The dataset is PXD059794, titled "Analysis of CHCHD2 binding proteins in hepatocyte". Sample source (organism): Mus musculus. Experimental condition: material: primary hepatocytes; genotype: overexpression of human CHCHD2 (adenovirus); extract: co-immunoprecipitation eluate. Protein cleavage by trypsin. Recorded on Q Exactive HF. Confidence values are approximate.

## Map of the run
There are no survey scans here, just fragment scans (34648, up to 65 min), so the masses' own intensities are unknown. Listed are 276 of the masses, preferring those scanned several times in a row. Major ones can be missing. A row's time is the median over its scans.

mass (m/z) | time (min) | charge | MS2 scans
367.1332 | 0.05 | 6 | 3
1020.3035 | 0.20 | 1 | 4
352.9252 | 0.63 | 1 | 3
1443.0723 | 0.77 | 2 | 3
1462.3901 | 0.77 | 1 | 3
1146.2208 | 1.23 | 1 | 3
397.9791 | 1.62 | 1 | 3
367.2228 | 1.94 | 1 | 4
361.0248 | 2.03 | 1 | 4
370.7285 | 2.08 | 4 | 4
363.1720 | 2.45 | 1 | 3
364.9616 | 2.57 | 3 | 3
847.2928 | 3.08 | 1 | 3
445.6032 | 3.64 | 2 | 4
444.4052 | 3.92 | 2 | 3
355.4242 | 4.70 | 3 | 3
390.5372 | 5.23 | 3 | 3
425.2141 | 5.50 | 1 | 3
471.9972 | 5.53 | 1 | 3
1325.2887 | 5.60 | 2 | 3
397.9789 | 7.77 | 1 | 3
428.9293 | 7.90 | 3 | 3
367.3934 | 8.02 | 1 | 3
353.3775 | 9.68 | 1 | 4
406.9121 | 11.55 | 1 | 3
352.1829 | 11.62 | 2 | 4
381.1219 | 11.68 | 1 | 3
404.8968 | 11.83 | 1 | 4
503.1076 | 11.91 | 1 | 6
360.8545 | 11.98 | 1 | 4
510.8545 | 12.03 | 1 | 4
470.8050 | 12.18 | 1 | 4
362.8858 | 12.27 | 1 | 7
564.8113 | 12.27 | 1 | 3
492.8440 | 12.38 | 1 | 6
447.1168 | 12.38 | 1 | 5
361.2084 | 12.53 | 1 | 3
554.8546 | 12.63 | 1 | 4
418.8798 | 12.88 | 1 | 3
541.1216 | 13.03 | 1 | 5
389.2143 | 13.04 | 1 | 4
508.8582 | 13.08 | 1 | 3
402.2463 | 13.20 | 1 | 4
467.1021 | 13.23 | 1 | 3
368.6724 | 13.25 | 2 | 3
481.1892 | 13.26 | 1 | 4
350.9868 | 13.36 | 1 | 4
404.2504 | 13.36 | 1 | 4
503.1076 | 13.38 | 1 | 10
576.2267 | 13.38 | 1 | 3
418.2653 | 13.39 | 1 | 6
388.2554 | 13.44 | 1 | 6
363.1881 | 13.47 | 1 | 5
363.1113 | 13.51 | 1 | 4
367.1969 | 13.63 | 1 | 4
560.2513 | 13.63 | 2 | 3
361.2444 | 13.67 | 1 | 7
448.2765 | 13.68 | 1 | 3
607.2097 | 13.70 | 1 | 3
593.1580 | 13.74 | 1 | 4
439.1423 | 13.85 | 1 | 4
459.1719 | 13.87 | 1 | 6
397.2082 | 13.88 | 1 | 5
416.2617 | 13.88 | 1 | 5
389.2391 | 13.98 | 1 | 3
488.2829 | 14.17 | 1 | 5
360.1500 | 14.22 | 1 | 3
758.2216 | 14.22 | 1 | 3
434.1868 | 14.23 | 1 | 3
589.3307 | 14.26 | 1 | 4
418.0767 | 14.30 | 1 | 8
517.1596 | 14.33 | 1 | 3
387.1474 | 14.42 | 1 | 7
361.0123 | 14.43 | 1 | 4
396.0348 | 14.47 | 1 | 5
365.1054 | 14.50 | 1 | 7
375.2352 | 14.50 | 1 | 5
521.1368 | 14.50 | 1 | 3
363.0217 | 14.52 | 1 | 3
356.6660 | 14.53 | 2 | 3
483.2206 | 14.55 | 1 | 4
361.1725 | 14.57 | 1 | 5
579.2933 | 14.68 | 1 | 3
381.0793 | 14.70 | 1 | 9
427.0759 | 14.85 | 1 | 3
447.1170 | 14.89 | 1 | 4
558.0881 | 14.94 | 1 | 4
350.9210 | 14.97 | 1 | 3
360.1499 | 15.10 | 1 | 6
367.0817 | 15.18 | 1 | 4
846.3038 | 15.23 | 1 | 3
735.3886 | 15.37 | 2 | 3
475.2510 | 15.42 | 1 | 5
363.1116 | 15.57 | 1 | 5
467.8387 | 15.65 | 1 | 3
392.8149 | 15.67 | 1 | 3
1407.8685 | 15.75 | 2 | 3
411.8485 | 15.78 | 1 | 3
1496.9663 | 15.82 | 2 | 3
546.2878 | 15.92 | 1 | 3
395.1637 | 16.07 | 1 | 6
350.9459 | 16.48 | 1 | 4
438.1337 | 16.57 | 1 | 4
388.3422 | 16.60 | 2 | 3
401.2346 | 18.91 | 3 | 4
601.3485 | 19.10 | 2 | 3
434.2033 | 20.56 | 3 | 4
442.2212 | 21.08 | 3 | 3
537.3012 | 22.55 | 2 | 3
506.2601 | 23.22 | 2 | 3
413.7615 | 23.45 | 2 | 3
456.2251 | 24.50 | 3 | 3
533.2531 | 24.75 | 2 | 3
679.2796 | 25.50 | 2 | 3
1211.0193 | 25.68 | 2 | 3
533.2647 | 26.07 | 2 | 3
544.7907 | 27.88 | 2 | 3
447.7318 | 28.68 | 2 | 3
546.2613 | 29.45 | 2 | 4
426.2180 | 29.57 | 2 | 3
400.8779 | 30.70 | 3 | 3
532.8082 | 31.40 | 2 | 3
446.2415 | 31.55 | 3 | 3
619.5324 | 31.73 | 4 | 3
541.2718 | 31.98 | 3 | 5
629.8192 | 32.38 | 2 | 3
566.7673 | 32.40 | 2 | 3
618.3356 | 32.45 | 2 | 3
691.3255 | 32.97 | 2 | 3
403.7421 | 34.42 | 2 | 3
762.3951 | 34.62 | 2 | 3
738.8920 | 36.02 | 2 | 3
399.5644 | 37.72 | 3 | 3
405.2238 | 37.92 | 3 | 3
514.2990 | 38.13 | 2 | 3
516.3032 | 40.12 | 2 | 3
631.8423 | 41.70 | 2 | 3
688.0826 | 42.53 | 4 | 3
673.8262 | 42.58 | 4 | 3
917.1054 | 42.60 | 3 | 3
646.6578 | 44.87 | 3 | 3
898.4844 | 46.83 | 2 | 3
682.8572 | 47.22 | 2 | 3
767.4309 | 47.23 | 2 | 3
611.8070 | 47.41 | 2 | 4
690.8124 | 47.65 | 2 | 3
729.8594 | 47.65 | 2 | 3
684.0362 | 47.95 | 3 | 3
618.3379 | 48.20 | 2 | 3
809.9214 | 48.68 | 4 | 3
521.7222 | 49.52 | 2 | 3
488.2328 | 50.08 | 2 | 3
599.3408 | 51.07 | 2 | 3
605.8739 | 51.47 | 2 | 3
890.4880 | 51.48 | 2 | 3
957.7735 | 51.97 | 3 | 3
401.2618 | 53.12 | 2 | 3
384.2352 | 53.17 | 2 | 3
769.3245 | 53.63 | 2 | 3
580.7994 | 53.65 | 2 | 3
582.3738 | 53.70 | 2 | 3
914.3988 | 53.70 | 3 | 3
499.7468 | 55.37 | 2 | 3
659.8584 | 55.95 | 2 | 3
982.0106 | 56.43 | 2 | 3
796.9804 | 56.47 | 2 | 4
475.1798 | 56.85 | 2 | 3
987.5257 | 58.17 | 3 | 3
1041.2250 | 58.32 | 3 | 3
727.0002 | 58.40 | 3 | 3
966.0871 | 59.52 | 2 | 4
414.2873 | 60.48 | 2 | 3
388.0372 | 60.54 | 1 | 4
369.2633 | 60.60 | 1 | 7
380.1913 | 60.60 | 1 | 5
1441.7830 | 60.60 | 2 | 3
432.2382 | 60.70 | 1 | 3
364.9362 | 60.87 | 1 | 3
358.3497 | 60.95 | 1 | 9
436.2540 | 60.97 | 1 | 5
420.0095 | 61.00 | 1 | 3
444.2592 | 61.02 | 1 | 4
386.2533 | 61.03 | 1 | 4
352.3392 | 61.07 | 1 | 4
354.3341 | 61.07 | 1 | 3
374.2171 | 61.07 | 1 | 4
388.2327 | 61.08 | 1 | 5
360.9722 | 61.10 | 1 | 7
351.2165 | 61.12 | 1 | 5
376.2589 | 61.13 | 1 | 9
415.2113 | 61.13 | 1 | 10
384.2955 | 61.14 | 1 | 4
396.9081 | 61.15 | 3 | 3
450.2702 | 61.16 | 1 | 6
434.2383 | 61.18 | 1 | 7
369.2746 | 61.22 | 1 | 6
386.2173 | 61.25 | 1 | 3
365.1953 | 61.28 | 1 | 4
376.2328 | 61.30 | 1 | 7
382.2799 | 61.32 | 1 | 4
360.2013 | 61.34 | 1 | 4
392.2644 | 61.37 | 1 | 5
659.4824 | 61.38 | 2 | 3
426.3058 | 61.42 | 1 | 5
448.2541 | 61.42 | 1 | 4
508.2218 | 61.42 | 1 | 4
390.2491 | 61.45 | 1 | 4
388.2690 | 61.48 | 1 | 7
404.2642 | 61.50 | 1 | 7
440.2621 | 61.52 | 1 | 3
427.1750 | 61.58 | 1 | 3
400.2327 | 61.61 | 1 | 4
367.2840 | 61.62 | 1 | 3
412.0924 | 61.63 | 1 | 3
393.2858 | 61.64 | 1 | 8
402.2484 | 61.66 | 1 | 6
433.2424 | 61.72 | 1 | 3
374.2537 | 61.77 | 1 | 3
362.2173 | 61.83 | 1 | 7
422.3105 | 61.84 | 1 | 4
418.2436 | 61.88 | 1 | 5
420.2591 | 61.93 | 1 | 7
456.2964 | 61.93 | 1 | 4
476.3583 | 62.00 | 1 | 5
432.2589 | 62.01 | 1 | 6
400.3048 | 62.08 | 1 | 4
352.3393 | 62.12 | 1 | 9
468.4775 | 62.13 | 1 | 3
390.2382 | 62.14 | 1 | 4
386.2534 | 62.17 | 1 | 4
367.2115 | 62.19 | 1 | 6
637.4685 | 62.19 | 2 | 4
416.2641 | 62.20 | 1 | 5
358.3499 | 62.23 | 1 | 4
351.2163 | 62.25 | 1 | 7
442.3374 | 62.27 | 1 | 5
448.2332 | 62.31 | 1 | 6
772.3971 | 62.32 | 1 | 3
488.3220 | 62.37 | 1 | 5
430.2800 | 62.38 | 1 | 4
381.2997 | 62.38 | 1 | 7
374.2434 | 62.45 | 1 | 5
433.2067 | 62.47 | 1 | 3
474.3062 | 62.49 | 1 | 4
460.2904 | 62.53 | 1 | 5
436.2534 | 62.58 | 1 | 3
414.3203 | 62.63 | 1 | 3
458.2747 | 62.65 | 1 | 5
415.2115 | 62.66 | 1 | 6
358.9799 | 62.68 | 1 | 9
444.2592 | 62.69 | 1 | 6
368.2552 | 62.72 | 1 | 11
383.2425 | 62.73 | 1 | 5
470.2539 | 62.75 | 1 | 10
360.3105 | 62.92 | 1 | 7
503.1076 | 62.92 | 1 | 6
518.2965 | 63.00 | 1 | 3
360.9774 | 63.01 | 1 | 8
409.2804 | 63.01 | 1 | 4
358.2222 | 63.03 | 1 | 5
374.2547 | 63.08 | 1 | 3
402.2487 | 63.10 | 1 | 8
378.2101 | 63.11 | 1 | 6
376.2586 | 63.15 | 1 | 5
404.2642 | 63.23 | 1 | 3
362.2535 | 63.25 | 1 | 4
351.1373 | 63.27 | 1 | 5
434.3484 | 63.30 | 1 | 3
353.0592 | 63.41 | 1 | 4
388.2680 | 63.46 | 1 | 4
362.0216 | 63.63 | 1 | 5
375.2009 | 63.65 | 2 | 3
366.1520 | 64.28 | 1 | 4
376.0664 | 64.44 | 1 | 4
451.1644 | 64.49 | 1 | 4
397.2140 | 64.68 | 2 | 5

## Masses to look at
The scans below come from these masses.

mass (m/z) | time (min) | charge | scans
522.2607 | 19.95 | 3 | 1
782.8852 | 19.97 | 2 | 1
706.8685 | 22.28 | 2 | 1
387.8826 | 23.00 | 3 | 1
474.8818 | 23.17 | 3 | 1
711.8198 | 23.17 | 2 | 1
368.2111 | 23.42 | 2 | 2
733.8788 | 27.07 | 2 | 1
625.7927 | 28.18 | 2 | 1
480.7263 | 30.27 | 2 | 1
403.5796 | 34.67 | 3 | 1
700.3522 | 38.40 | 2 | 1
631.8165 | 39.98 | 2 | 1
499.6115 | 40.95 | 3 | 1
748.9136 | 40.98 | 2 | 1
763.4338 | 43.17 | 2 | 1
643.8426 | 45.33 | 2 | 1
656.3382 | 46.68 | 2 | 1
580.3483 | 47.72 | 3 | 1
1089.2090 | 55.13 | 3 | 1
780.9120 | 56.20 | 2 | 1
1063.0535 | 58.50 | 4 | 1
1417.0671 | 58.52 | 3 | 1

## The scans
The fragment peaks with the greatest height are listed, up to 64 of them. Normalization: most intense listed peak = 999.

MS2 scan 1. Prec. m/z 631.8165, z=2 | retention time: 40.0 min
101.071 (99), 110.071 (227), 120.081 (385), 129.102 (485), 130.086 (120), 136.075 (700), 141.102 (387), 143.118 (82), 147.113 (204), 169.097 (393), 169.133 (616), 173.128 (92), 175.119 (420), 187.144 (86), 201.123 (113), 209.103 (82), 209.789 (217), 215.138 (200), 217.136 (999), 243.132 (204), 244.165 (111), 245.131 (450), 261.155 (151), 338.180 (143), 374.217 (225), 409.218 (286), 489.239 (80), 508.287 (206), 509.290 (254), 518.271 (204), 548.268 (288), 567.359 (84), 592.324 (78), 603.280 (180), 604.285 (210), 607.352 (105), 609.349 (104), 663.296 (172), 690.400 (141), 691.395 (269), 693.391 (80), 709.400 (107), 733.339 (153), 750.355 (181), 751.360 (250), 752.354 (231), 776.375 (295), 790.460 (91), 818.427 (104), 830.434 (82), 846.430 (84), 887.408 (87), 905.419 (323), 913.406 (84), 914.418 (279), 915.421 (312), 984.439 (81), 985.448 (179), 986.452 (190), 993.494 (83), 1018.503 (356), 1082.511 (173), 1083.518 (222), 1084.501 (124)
Leading candidate: LMLELDGTENK
Confidence: firm
Identified fragments: y(1)-H2O = 129.102 | y(1)-NH3 = 130.086 | y(1) = 147.113 | a(2) = 217.136 | b(2) = 245.131 | y(2) = 261.155 | y(5) = 548.268 | y(6) = 663.296 | y(7) = 776.375 | y(8)-H2O = 887.408 | y(8) = 905.419 | y(9) = 1018.503

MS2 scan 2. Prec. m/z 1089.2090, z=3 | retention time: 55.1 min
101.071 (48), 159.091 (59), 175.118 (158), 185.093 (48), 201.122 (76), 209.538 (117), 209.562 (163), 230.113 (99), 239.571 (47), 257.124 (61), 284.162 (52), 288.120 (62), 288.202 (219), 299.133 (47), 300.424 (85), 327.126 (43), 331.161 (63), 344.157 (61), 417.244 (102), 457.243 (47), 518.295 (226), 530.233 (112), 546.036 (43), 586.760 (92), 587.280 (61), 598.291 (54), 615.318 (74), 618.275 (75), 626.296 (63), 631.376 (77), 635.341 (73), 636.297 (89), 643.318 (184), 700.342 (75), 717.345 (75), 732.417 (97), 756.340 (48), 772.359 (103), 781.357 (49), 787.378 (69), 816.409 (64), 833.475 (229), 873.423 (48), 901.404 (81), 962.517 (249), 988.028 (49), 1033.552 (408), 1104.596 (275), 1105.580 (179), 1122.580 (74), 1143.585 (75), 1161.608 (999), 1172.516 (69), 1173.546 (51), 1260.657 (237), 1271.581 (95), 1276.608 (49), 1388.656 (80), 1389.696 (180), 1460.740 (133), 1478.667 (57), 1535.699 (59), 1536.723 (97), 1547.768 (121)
Leading candidate: WSQQIEESTTVVTTQSAEVGAAETTLTELR
Confidence: firm
Identified fragments: imm(Q) = 101.071 | imm(W) = 159.091 | y(1) = 175.118 | int(TV) = 201.122 | int(TQ) = 230.113 | int(QQ) = 257.124 | int(SAE) = 288.120 | y(2) = 288.202 | int(TTQ) = 331.161 | int(SQQ) = 344.157 | y(3) = 417.244 | y(4) = 518.295 | b(4) = 530.233 | b(5)-NH3 = 626.296 | y(5) = 631.376 | b(5) = 643.318 | y(6) = 732.417 | b(6) = 772.359 | y(7) = 833.475 | b(7) = 901.404 | y(8) = 962.517 | y(9) = 1033.552 | y(10) = 1104.596 | y(11)-H2O = 1143.585 | y(11) = 1161.608 | b(10)-H2O = 1172.516 | y(12) = 1260.657 | b(11)-H2O = 1271.581 | b(12) = 1388.656 | y(13) = 1389.696 | y(14) = 1460.740 | y(15) = 1547.768

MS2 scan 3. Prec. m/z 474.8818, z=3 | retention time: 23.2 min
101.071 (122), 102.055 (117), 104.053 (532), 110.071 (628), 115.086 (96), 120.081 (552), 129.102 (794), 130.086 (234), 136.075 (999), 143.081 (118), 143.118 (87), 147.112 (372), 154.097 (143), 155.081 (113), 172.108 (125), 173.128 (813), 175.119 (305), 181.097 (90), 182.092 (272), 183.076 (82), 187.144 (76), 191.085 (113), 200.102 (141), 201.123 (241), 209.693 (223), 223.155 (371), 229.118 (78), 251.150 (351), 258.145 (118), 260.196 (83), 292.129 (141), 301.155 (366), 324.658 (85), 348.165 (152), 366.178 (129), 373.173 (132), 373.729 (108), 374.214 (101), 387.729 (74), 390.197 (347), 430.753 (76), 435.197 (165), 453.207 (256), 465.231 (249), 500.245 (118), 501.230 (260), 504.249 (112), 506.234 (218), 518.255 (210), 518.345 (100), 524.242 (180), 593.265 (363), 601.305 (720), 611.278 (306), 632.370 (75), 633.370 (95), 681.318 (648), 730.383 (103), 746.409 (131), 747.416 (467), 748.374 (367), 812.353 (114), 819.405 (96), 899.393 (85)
Leading candidate: HIDSASMYQNEK
Confidence: firm
Identified fragments: imm(Q) = 101.071 | imm(E) = 102.055 | imm(M) = 104.053 | imm(H) = 110.071 | y(1)-H2O = 129.102 | y(1)-NH3 = 130.086 | imm(Y) = 136.075 | y(1) = 147.112 | int(ID-CO) = 201.123 | a(2) = 223.155 | int(ID) = 229.118 | b(2) = 251.150 | y(2)-H2O = 258.145 | int(YQ) = 292.129 | b(3)-H2O = 348.165 | b(3) = 366.178 | y(3)-NH3 = 373.173 | y(3) = 390.197 | b(4)-H2O = 435.197 | b(4) = 453.207 | y(4)-H2O = 500.245 | y(4)-NH3 = 501.230 | b(5)-H2O = 506.234 | y(4) = 518.255 | b(5) = 524.242 | b(6)-H2O = 593.265 | b(6) = 611.278 | y(5) = 681.318 | y(6) = 812.353 | y(7) = 899.393

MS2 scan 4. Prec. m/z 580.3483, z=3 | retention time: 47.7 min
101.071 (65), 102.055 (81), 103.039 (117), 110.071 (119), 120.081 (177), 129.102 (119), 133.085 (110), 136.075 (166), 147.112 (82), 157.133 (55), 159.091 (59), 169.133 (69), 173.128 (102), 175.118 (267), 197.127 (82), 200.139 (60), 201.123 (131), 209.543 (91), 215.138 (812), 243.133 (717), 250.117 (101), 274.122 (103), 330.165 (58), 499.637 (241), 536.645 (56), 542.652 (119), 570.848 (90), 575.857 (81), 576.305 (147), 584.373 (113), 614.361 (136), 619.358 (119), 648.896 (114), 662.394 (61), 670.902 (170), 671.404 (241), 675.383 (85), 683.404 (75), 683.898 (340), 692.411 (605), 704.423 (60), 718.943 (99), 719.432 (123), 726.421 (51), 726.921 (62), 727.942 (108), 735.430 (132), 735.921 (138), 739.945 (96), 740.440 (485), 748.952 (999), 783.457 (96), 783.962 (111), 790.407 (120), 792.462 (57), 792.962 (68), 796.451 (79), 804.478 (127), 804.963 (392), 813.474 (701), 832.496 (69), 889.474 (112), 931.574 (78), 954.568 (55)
Leading candidate: IEISELNRVIQRLR
Confidence: firm
Identified fragments: imm(Q) = 101.071 | imm(E) = 102.055 | int(IS-CO) = 173.128 | y(1) = 175.118 | int(IS) = 201.123 | a(2) = 215.138 | b(2) = 243.133 | int(EIS) = 330.165 | y(12)+++ = 499.637 | y(13)+++ = 542.652 | y(9)-NH3++ = 575.857 | y(9)++ = 584.373 | y(10)++ = 648.896 | y(11)-H2O++ = 683.404 | y(11)-NH3++ = 683.898 | y(11)++ = 692.411 | b(12)++ = 726.421 | b(12)++ 13C = 726.921 | y(12)-H2O++ = 739.945 | y(12)-NH3++ = 740.440 | y(12)++ = 748.952 | y(13)-NH3++ = 804.963 | y(13)++ = 813.474

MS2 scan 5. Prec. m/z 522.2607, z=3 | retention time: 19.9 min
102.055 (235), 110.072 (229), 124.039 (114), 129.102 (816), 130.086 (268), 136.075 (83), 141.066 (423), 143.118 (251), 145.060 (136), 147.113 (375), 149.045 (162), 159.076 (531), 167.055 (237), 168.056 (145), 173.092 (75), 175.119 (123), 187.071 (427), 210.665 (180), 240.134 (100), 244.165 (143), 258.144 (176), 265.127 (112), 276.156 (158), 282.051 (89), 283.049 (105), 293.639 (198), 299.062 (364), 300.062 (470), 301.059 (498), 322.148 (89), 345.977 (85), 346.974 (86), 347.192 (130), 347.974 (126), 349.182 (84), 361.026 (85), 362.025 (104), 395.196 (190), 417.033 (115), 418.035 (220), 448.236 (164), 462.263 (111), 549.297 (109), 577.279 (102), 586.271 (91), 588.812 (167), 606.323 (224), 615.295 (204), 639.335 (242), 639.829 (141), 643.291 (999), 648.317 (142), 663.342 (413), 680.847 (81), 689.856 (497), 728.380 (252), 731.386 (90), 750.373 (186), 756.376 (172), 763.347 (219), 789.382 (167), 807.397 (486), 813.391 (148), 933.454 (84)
Leading candidate: GETTTK[Methyl]AVDAETAEK
Confidence: good
Identified fragments: imm(E) = 102.055 | y(1)-H2O = 129.102 | y(1)-NH3 = 130.086 | y(1) = 147.113 | a(2) = 159.076 | b(2) = 187.071 | y(2)-H2O = 258.144 | y(2) = 276.156 | y(3) = 347.192 | y(4) = 448.236 | y(5) = 577.279 | y(11)++ = 588.812 | b(6)-NH3 = 615.295 | y(12)++ = 639.335 | y(6) = 648.317 | y(13)-H2O++ = 680.847 | y(13)++ = 689.856 | y(7) = 763.347 | y(9) = 933.454

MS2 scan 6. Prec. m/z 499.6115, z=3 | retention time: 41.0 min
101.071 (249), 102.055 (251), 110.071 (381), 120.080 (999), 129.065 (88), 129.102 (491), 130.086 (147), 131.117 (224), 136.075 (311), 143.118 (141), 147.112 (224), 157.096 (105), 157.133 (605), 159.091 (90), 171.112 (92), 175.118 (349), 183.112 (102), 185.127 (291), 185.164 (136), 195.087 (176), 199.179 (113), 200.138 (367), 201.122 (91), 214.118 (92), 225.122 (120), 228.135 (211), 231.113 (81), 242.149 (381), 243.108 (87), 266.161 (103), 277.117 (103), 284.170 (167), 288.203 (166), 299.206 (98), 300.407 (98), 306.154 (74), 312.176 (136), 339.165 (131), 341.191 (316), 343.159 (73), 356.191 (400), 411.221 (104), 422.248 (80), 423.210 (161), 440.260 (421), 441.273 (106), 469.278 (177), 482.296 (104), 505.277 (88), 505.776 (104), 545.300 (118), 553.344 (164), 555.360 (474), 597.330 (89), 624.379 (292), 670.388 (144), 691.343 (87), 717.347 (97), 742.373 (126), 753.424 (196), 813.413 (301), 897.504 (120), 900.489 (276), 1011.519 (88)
Leading candidate: IQNIQFEAIVGHK
Confidence: firm
Identified fragments: imm(Q) = 101.071 | imm(E) = 102.055 | imm(H) = 110.071 | imm(F) = 120.080 | y(1)-H2O = 129.102 | y(1)-NH3 = 130.086 | y(1) = 147.112 | b(2)-NH3 = 225.122 | b(2) = 242.149 | y(2)-H2O = 266.161 | y(2) = 284.170 | b(3)-NH3 = 339.165 | y(3) = 341.191 | b(3) = 356.191 | y(4)-H2O = 422.248 | y(4) = 440.260 | b(4) = 469.278 | y(9)-H2O++ = 505.776 | y(5) = 553.344 | b(5) = 597.330 | y(6) = 624.379 | y(7) = 753.424 | y(8) = 900.489 | y(9)-NH3 = 1011.519

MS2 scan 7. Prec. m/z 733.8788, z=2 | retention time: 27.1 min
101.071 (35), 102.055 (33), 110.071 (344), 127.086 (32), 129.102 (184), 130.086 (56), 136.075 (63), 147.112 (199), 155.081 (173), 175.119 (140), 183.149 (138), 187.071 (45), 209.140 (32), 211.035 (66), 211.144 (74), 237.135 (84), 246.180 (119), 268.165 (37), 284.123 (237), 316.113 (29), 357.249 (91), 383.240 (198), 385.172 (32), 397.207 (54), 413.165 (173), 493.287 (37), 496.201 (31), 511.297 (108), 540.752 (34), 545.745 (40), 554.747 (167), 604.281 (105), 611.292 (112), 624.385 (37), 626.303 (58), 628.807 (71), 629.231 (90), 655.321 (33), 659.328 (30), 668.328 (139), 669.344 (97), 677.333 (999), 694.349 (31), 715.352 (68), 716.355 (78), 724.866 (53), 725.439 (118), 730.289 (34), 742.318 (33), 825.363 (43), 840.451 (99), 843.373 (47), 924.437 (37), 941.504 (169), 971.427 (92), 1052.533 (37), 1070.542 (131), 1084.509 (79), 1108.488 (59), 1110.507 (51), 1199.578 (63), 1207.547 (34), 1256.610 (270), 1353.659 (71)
Leading candidate: IPGEETDTIQHVK
Confidence: firm
Identified fragments: imm(Q) = 101.071 | imm(E) = 102.055 | imm(H) = 110.071 | int(PG-CO) = 127.086 | y(1)-H2O = 129.102 | y(1)-NH3 = 130.086 | y(1) = 147.112 | int(PG) = 155.081 | a(2) = 183.149 | int(GE) = 187.071 | int(HV-CO) = 209.140 | b(2) = 211.144 | int(HV) = 237.135 | y(2) = 246.180 | b(3) = 268.165 | int(PGE) = 284.123 | int(GEE) = 316.113 | y(3) = 383.240 | b(4) = 397.207 | int(PGEE) = 413.165 | y(4)-H2O = 493.287 | y(4) = 511.297 | b(11)++ = 611.292 | y(5) = 624.385 | y(11)++ = 628.807 | y(12)-H2O++ = 668.328 | y(12)++ = 677.333 | precursor-H2O++ = 724.866 | b(7) = 742.318 | b(8)-H2O = 825.363 | y(7) = 840.451 | b(8) = 843.373 | y(8) = 941.504 | y(9)-H2O = 1052.533 | y(9) = 1070.542 | b(10) = 1084.509 | y(10) = 1199.578 | y(11) = 1256.610 | y(12) = 1353.659

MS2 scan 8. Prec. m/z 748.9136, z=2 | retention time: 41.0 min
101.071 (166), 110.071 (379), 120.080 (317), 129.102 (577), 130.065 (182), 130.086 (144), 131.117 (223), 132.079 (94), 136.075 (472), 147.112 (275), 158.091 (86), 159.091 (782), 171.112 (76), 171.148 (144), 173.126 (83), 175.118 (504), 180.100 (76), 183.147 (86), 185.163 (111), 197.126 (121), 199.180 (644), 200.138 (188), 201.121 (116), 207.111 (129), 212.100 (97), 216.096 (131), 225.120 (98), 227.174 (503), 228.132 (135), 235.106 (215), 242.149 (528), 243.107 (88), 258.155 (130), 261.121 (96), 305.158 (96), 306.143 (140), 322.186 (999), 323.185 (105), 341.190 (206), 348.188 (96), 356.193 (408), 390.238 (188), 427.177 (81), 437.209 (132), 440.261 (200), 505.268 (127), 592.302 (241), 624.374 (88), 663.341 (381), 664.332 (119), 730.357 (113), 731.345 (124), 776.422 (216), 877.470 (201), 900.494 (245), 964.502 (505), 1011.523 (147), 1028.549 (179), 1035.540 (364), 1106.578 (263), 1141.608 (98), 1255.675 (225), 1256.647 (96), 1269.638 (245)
Same neutral mass as scan 6, at another charge and at about the same time. Recurring here: scan 6's b(2), b(3), y(1), y(3), y(4), y(6) and y(8).
Leading candidate: IQNIQFEAIVGHK
Confidence: firm
Identified fragments: imm(Q) = 101.071 | imm(H) = 110.071 | imm(F) = 120.080 | y(1)-H2O = 129.102 | y(1)-NH3 = 130.086 | y(1) = 147.112 | b(2)-NH3 = 225.120 | b(2) = 242.149 | y(3) = 341.190 | b(3) = 356.193 | y(4) = 440.261 | y(6) = 624.374 | y(8) = 900.494 | y(9)-NH3 = 1011.523 | y(9) = 1028.549 | y(11) = 1255.675

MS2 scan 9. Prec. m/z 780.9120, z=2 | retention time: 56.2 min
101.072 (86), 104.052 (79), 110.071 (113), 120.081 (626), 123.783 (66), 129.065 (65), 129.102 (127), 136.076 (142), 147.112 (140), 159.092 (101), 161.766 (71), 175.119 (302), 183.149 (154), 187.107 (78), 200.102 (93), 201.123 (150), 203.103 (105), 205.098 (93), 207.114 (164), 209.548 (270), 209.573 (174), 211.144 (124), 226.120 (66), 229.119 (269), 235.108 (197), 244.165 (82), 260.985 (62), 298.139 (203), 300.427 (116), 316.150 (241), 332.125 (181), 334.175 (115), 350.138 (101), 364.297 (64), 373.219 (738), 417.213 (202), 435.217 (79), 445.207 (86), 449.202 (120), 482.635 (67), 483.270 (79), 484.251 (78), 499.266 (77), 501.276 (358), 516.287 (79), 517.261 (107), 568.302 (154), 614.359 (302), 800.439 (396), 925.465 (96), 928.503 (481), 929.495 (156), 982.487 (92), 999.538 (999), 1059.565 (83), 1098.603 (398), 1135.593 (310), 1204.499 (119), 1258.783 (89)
Leading candidate: LDSFVAQWLQPTR
Confidence: firm
Identified fragments: imm(Q) = 101.072 | imm(F) = 120.081 | imm(W) = 159.092 | y(1) = 175.119 | int(AQ) = 200.102 | a(2) = 201.123 | int(SF-CO) = 207.114 | int(QP) = 226.120 | b(2) = 229.119 | int(SF) = 235.108 | b(3)-H2O = 298.139 | b(3) = 316.150 | int(SFV) = 334.175 | y(3) = 373.219 | b(4)-H2O = 445.207 | int(DSFV) = 449.202 | y(4)-H2O = 483.270 | y(4)-NH3 = 484.251 | int(AQWL) = 499.266 | y(4) = 501.276 | y(5) = 614.359 | y(6) = 800.439 | y(7) = 928.503 | y(8) = 999.538 | y(9) = 1098.603

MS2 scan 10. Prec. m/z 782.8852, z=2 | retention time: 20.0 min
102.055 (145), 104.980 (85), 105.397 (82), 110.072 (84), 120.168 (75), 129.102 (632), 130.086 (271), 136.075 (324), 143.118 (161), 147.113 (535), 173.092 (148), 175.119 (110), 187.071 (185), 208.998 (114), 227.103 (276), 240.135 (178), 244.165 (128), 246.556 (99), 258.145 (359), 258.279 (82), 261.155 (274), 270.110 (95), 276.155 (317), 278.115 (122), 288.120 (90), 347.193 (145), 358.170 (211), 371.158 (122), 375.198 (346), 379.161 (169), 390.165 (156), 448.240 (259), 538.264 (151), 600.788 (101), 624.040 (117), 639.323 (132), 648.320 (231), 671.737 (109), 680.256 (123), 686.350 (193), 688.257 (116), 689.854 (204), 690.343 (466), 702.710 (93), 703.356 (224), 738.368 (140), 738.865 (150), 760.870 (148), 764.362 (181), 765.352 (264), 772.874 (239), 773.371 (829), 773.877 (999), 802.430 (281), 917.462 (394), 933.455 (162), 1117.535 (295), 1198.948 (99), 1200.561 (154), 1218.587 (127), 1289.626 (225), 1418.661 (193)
Same neutral mass as scan 5, in a different charge state and at about the same time. The peaks in common include that scan's y(1), y(2), y(3), y(4), y(6), y(9), y(12)++ and y(13)++.
Leading candidate: GETTTK[Methyl]AVDAETAEK
Confidence: good
Identified fragments: imm(E) = 102.055 | y(1)-H2O = 129.102 | y(1)-NH3 = 130.086 | y(1) = 147.113 | int(TA) = 173.092 | b(2) = 187.071 | int(TK[Methyl]) = 244.165 | y(2)-H2O = 258.145 | b(3)-H2O = 270.110 | y(2) = 276.155 | b(3) = 288.120 | y(3) = 347.193 | b(4)-H2O = 371.158 | y(4) = 448.240 | b(12)-H2O++ = 600.788 | y(12)++ = 639.323 | y(6) = 648.320 | y(13)++ = 689.854 | b(7) = 703.356 | precursor-H2O++ = 773.877 | b(8) = 802.430 | b(9) = 917.462 | y(9) = 933.455 | b(11) = 1117.535 | b(12)-H2O = 1200.561 | b(12) = 1218.587 | b(13) = 1289.626 | b(14) = 1418.661

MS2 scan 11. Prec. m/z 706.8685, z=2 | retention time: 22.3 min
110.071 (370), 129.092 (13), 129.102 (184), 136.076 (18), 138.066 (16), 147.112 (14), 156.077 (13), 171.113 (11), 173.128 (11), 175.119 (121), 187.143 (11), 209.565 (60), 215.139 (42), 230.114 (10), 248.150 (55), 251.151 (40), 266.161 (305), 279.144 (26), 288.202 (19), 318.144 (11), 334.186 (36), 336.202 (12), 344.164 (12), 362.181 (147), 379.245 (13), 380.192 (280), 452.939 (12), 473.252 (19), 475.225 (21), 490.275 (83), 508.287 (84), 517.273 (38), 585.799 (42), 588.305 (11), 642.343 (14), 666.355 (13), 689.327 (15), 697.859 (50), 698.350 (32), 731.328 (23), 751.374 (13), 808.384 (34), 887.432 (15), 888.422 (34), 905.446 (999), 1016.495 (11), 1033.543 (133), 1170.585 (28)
Leading candidate: EIHKPGYLANDR
Confidence: firm
Identified fragments: imm(H) = 110.071 | imm(Y) = 136.076 | y(1) = 175.119 | a(2) = 215.139 | int(IH) = 251.151 | int(HK) = 266.161 | int(PGY) = 318.144 | b(3)-H2O = 362.181 | int(IHK) = 379.245 | b(3) = 380.192 | y(4) = 475.225 | b(4)-H2O = 490.275 | b(4) = 508.287 | y(9)++ = 517.273 | y(10)++ = 585.799 | y(5) = 588.305 | y(11)++ = 642.343 | precursor-H2O++ = 697.859 | precursor-NH3++ = 698.350 | y(6) = 751.374 | y(7) = 808.384 | y(8)-H2O = 887.432 | y(8)-NH3 = 888.422 | y(8) = 905.446 | y(9) = 1033.543 | y(10) = 1170.585

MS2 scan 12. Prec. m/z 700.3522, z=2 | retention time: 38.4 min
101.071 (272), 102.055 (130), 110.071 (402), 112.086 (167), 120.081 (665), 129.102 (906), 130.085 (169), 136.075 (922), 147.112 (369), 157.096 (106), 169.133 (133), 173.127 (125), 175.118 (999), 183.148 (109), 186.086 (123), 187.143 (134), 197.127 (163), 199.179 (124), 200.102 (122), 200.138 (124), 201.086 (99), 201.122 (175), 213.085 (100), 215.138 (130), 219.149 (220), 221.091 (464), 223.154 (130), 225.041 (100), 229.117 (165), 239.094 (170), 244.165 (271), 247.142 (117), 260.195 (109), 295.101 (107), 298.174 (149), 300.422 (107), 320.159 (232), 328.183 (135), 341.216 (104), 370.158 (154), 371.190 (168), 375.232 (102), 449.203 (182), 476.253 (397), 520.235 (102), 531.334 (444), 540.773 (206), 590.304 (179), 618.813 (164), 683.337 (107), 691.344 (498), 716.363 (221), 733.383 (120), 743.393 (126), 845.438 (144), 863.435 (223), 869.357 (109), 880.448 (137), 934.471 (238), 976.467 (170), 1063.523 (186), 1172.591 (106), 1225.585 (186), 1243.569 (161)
Leading candidate: YGVEAFSDSLRR
Confidence: firm
Identified fragments: imm(E) = 102.055 | imm(R-NH3) = 112.086 | imm(F) = 120.081 | int(GV-CO) = 129.102 | imm(Y) = 136.075 | int(GV) = 157.096 | int(SL-CO) = 173.127 | y(1) = 175.118 | int(EA) = 201.086 | int(SL) = 201.122 | b(2) = 221.091 | int(VE) = 229.117 | b(3) = 320.159 | b(4) = 449.203 | y(8)++ = 476.253 | b(5) = 520.235 | y(4) = 531.334 | y(9)++ = 540.773 | y(10)++ = 590.304 | y(11)++ = 618.813 | precursor-H2O++ = 691.344 | y(6)-NH3 = 716.363 | y(6) = 733.383 | y(7)-NH3 = 863.435 | b(8) = 869.357 | y(7) = 880.448 | y(8)-NH3 = 934.471 | y(9)-NH3 = 1063.523 | b(11) = 1225.585

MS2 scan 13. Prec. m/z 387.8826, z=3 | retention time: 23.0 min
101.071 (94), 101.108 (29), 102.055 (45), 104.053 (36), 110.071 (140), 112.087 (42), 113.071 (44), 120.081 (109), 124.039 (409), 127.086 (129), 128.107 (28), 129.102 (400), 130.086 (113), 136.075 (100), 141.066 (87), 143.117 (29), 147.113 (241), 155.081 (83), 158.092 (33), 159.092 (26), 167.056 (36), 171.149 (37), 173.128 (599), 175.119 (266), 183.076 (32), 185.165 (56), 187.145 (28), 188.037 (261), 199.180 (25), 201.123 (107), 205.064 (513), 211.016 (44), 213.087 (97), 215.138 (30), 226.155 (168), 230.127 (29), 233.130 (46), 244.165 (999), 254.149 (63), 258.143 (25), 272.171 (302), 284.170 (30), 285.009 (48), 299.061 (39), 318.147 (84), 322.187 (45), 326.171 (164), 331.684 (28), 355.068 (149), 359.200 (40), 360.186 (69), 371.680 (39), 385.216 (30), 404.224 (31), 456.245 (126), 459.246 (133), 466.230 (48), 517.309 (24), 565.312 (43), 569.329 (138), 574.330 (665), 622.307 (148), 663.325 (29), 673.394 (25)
Leading candidate: no confident match
A peptide near this m/z would explain some peaks: TVGLQTR/2 at m/z 387.73, with y(1) = 175.119 | b(2) = 201.123 | b(3) = 258.143 | y(3) = 404.224 | y(4) = 517.309 | y(5) = 574.330 | y(6) = 673.394

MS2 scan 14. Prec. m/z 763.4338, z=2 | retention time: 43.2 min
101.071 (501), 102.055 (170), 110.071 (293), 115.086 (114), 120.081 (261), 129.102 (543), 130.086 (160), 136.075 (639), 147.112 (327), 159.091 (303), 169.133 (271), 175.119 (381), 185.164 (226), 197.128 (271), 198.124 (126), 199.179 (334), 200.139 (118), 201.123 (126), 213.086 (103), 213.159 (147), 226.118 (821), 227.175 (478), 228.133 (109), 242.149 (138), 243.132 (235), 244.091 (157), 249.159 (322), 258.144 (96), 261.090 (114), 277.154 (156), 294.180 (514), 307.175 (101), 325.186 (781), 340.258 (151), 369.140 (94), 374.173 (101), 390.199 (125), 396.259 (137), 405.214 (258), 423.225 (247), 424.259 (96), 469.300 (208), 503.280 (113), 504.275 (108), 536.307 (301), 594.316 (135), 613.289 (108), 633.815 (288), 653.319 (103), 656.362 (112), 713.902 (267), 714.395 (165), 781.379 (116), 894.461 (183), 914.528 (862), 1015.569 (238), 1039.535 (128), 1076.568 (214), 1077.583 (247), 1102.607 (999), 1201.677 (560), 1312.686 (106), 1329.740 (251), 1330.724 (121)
Leading candidate: VPQVSTPTLVE[Methyl]VSR
Confidence: good
Identified fragments: imm(Q) = 101.071 | a(2) = 169.133 | y(1) = 175.119 | b(2) = 197.128 | b(3)-H2O = 307.175 | b(3) = 325.186 | a(4) = 396.259 | b(4) = 424.259 | y(4) = 504.275 | y(12)-H2O++ = 656.362 | y(13)++ = 713.902 | y(8) = 914.528 | y(9) = 1015.569 | y(10) = 1102.607 | y(11) = 1201.677 | y(12) = 1329.740

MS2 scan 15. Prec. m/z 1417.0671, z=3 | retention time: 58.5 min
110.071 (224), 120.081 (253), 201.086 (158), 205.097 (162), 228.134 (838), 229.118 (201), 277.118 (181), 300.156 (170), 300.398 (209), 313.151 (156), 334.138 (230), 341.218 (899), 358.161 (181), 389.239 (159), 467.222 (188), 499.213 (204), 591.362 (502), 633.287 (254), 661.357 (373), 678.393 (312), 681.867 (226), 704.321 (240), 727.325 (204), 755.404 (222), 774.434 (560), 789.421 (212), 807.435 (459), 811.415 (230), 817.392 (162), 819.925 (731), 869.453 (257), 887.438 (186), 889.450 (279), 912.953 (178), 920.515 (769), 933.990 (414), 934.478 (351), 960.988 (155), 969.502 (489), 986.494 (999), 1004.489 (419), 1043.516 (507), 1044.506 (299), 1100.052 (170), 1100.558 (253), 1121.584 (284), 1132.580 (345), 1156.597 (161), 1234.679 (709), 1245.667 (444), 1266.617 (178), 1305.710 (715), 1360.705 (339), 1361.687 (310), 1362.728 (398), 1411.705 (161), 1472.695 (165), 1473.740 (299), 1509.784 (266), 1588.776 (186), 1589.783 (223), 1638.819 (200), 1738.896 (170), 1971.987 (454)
Leading candidate: LNLIHSEISNLAGFEVEAIINPTNADIDLKDDLGNTLEK
Confidence: firm
Identified fragments: imm(H) = 110.071 | imm(F) = 120.081 | int(EA) = 201.086 | int(GF) = 205.097 | b(2) = 228.134 | int(EV) = 229.118 | int(FE) = 277.118 | int(VEA) = 300.156 | int(NPT) = 313.151 | int(GFE) = 334.138 | b(3) = 341.218 | int(EVE) = 358.161 | y(3) = 389.239 | int(IHSE) = 467.222 | int(PTNAD) = 499.213 | b(5) = 591.362 | y(6) = 661.357 | b(6) = 678.393 | b(13)++ = 681.867 | b(14)++ = 755.404 | y(7) = 774.434 | b(7)-H2O = 789.421 | b(7) = 807.435 | b(15)-NH3++ = 811.415 | b(15)++ = 819.925 | b(16)++ = 869.453 | y(16)++ = 887.438 | y(8) = 889.450 | b(8) = 920.515 | b(17)++ = 933.990 | b(18)-NH3++ = 960.988 | b(18)++ = 969.502 | y(18)++ = 986.494 | y(9) = 1004.489 | y(19)++ = 1043.516 | y(20)++ = 1100.052 | y(20)++ 13C = 1100.558 | b(10) = 1121.584 | y(10) = 1132.580 | y(21)++ = 1156.597 | b(11) = 1234.679 | y(11) = 1245.667 | b(12) = 1305.710 | y(12) = 1360.705 | y(25)-H2O++ = 1361.687 | b(13) = 1362.728 | b(14) = 1509.784 | y(14) = 1588.776 | y(14) 13C = 1589.783 | b(15) = 1638.819 | y(18) = 1971.987

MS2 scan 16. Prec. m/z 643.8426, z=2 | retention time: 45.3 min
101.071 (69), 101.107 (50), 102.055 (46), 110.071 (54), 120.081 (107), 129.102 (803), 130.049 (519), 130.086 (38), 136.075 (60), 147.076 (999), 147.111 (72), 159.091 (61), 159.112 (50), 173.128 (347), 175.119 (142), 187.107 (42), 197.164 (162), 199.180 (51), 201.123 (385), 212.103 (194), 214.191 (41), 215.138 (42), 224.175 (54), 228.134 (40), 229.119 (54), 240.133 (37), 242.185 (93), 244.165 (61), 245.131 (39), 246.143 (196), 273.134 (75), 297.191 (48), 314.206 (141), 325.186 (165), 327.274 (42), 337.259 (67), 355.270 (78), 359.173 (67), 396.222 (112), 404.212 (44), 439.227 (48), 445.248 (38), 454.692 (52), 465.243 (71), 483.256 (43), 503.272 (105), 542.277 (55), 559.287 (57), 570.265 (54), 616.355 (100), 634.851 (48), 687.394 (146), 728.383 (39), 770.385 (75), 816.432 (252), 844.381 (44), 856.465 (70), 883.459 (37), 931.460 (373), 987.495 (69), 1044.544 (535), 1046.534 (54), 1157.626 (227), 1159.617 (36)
Leading candidate: TVLMNPNIASVQ
Confidence: firm
Identified fragments: imm(Q) = 101.071 | y(1)-NH3 = 130.049 | y(1) = 147.076 | a(2) = 173.128 | b(2) = 201.123 | y(2)-H2O = 228.134 | y(2)-NH3 = 229.119 | y(2) = 246.143 | b(3) = 314.206 | int(PNI) = 325.186 | int(LMN) = 359.173 | int(PNIA) = 396.222 | y(4) = 404.212 | int(NPNI) = 439.227 | b(4) = 445.248 | int(PNIAS) = 483.256 | b(5) = 559.287 | y(7) = 728.383 | b(7) = 770.385 | b(8) = 883.459

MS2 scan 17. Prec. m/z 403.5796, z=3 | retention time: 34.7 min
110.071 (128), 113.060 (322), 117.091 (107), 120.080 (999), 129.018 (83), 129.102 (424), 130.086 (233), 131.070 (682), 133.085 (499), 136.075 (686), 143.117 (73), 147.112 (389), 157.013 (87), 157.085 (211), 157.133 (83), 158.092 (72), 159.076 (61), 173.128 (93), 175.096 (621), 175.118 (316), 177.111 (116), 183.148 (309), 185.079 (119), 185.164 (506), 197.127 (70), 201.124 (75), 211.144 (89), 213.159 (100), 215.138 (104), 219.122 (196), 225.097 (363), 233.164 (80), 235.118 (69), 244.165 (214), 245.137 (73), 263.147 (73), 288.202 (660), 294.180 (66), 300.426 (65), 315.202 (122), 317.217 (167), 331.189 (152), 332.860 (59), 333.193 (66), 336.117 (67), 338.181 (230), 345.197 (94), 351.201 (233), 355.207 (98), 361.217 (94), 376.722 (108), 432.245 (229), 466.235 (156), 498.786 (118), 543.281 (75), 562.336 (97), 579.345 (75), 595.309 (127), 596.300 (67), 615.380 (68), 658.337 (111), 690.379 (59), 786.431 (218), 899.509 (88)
Leading candidate: VLPLTPEQALK
Confidence: tentative
Identified fragments: y(1)-H2O = 129.102 | y(1)-NH3 = 130.086 | y(1) = 147.112 | a(2) = 185.164 | b(2) = 213.159 | y(9)+++ = 332.860 | y(9)+++ 13C = 333.193 | y(9)++ = 498.786 | y(7) = 786.431 | y(8) = 899.509
Further peaks fit a co-eluting peptide: SHIQFYDGIK/3 at m/z 403.21, with b(2) = 225.097 | y(3) = 317.217 | b(3) = 338.181 | y(4) = 432.245 | b(4) = 466.235 | y(5) = 595.309

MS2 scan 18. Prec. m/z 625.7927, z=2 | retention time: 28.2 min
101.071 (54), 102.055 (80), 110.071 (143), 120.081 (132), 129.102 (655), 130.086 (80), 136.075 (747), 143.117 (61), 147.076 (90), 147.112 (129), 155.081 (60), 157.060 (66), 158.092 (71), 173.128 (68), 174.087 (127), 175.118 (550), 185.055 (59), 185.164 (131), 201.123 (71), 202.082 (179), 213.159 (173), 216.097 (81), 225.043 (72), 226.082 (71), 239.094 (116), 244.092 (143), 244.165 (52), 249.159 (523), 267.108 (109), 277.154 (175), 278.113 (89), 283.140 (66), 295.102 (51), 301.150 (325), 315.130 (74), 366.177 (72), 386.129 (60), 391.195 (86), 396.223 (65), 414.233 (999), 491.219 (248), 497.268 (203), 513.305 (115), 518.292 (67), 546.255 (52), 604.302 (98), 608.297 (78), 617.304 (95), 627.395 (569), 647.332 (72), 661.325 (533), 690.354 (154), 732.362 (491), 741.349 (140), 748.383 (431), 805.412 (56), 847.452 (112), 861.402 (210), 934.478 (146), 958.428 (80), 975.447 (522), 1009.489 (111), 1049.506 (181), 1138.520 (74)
Leading candidate: NSDSVTEETLR
Confidence: good
Identified fragments: imm(E) = 102.055 | y(1)-NH3 = 158.092 | a(2) = 174.087 | y(1) = 175.118 | b(2)-NH3 = 185.055 | b(2) = 202.082 | y(6)-NH3++ = 366.177 | b(4)-H2O = 386.129 | y(4) = 518.292 | y(5) = 647.332 | y(6) = 748.383 | y(7) = 847.452 | y(8) = 934.478 | y(9) = 1049.506

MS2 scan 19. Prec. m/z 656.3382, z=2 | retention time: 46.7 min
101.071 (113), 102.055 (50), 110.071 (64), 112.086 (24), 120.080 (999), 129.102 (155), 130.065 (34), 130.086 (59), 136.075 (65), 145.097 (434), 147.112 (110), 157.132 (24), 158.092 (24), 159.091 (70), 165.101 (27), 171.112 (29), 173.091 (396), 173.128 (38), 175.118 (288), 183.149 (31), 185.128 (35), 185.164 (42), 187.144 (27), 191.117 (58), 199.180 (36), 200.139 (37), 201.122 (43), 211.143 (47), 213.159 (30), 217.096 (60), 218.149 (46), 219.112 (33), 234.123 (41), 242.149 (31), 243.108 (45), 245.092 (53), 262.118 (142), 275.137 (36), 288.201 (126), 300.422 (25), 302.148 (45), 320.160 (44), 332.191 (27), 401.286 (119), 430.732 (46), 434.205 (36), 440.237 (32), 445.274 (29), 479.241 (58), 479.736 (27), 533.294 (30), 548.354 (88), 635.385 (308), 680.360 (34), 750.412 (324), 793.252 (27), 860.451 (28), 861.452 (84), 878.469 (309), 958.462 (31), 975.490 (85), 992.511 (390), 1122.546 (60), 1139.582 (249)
Leading candidate: TAFNQDSFLLR
Confidence: firm
Identified fragments: imm(Q) = 101.071 | imm(R-NH3) = 112.086 | imm(F) = 120.080 | a(2) = 145.097 | y(1)-NH3 = 158.092 | b(2) = 173.091 | y(1) = 175.118 | int(AF-CO) = 191.117 | int(AF) = 219.112 | int(FN-CO) = 234.123 | int(NQ) = 243.108 | int(FN) = 262.118 | y(2) = 288.201 | b(3)-H2O = 302.148 | b(3) = 320.160 | y(3) = 401.286 | y(7)-H2O++ = 430.732 | b(4) = 434.205 | y(4) = 548.354 | y(5) = 635.385 | y(6) = 750.412 | y(7)-NH3 = 861.452 | y(7) = 878.469 | y(8)-NH3 = 975.490 | y(8) = 992.511 | y(9)-NH3 = 1122.546 | y(9) = 1139.582

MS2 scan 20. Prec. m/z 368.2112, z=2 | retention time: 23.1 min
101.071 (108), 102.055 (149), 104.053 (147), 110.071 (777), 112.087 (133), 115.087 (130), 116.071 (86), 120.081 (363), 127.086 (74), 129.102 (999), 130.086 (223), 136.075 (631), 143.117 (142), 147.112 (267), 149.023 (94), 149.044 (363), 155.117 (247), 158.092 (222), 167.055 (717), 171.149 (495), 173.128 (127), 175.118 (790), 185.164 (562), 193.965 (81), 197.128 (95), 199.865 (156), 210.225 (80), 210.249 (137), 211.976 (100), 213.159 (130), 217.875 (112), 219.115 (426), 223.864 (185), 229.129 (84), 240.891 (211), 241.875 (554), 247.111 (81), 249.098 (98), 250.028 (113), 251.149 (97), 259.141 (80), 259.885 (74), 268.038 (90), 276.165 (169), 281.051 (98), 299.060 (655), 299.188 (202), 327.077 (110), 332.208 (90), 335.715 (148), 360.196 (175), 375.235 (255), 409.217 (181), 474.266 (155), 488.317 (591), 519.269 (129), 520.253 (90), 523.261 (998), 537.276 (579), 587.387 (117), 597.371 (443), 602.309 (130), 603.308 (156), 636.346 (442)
Leading candidate: VLGAYGR
Confidence: good
Identified fragments: imm(R-NH3) = 112.087 | imm(Y) = 136.075 | y(1)-NH3 = 158.092 | y(1) = 175.118 | a(2) = 185.164 | b(2) = 213.159 | y(5) = 523.261 | y(6) = 636.346

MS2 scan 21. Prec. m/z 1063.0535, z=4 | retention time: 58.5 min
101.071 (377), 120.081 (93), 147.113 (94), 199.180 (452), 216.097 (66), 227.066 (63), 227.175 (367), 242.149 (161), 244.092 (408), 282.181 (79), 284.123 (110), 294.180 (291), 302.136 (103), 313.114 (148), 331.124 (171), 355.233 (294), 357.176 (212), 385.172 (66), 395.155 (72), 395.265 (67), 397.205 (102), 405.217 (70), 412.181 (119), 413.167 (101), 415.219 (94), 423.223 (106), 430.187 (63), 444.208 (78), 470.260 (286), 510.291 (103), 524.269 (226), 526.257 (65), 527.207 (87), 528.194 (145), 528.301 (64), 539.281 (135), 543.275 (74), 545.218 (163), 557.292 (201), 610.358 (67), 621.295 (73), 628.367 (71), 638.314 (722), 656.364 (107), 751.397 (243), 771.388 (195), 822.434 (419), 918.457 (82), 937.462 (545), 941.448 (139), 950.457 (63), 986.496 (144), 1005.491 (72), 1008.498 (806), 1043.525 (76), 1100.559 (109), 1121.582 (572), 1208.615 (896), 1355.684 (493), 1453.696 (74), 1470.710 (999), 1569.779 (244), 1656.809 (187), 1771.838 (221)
Same neutral mass as scan 15, at another charge and at about the same time. Shared peaks include scan 15's b(10), y(18)++ and y(19)++.
Leading candidate: LNLIHSEISNLAGFEVEAIINPTNADIDLKDDLGNTLEK
Confidence: tentative
Identified fragments: imm(F) = 120.081 | y(1) = 147.113 | y(18)++ = 986.496 | y(19)++ = 1043.525 | b(10) = 1121.582 | y(31)-NH3++ = 1656.809

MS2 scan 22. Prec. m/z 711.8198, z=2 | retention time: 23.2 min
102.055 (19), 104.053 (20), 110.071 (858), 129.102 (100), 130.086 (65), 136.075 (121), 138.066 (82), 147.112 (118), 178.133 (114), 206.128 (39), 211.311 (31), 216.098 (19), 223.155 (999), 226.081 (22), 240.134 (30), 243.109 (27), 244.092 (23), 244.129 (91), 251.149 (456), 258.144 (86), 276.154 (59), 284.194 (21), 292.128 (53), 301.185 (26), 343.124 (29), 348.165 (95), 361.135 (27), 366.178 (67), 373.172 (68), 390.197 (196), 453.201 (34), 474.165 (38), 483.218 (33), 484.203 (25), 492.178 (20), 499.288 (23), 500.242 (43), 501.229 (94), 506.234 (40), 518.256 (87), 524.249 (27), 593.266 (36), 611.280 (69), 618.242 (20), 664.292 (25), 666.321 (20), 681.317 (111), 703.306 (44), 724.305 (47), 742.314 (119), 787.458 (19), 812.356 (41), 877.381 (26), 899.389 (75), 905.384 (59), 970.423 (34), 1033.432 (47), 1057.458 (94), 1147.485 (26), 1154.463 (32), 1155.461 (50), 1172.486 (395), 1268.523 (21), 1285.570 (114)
Same neutral mass as scan 3, in a different charge state and at about the same time. Shared peaks include that scan's b(5), b(6), y(1), y(3), y(4), y(5), y(6) and y(7).
Leading candidate: HIDSASMYQNEK
Confidence: firm
Identified fragments: imm(E) = 102.055 | imm(M) = 104.053 | imm(H) = 110.071 | y(1)-H2O = 129.102 | y(1)-NH3 = 130.086 | imm(Y) = 136.075 | y(1) = 147.112 | int(NE-CO) = 216.098 | a(2) = 223.155 | int(NE-H2O) = 226.081 | int(QN) = 243.109 | int(NE) = 244.092 | b(2) = 251.149 | y(2)-H2O = 258.144 | y(2) = 276.154 | int(YQ) = 292.128 | b(3)-H2O = 348.165 | int(DSAS) = 361.135 | b(3) = 366.178 | y(3)-NH3 = 373.172 | y(3) = 390.197 | b(4) = 453.201 | y(4)-H2O = 500.242 | y(4)-NH3 = 501.229 | b(5)-H2O = 506.234 | y(4) = 518.256 | b(5) = 524.249 | b(6)-H2O = 593.266 | b(6) = 611.280 | y(5)-NH3 = 664.292 | y(5) = 681.317 | precursor-NH3++ = 703.306 | b(7)-H2O = 724.305 | b(7) = 742.314 | y(6) = 812.356 | a(8) = 877.381 | y(7) = 899.389 | b(8) = 905.384 | y(8) = 970.423 | b(9) = 1033.432 | y(9) = 1057.458 | b(10) = 1147.485 | y(10)-H2O = 1154.463 | y(10)-NH3 = 1155.461 | y(10) = 1172.486 | y(11)-NH3 = 1268.523 | y(11) = 1285.570

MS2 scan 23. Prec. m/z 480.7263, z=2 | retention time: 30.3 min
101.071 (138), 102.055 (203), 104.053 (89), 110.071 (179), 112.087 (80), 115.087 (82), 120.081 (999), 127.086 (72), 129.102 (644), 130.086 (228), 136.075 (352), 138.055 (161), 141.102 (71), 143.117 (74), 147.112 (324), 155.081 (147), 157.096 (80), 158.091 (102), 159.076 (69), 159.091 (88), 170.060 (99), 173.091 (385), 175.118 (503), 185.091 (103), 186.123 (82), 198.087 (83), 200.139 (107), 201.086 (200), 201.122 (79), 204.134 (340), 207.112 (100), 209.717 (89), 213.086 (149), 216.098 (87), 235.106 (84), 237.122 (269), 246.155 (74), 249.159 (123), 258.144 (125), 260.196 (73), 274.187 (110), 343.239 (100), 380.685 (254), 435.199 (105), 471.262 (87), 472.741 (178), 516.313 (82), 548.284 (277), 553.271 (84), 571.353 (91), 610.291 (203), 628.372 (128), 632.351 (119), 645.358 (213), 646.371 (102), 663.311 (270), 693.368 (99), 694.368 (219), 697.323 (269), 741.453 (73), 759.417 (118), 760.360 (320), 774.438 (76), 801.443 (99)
Leading candidate: AEPDIMER
Confidence: firm
Identified fragments: imm(E) = 102.055 | imm(M) = 104.053 | imm(R-NH3) = 112.087 | y(1)-NH3 = 158.091 | a(2) = 173.091 | y(1) = 175.118 | b(2) = 201.086 | y(6)++ = 380.685 | y(3) = 435.199 | y(4) = 548.284 | y(5) = 663.311 | y(6) = 760.360

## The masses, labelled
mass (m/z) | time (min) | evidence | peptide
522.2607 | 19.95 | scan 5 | GETTTK[Methyl]AVDAETAEK
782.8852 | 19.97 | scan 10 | GETTTK[Methyl]AVDAETAEK
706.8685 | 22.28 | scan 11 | EIHKPGYLANDR
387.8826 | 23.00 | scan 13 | not assigned
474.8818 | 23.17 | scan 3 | HIDSASMYQNEK
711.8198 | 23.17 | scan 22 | HIDSASMYQNEK
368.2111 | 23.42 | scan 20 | VLGAYGR
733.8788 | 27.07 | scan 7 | IPGEETDTIQHVK
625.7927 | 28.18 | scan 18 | NSDSVTEETLR
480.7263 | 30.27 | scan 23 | AEPDIMER
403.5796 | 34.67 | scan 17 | VLPLTPEQALK (uncertain)
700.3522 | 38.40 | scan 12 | YGVEAFSDSLRR
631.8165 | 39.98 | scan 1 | LMLELDGTENK
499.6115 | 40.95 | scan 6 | IQNIQFEAIVGHK
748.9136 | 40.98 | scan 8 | IQNIQFEAIVGHK
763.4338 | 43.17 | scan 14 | VPQVSTPTLVE[Methyl]VSR
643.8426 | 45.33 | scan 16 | TVLMNPNIASVQ
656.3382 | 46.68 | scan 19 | TAFNQDSFLLR
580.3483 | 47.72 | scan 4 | IEISELNRVIQRLR
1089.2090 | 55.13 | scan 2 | WSQQIEESTTVVTTQSAEVGAAETTLTELR
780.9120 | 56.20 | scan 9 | LDSFVAQWLQPTR
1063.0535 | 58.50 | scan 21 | LNLIHSEISNLAGFEVEAIINPTNADIDLKDDLGNTLEK (uncertain)
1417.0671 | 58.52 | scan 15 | LNLIHSEISNLAGFEVEAIINPTNADIDLKDDLGNTLEK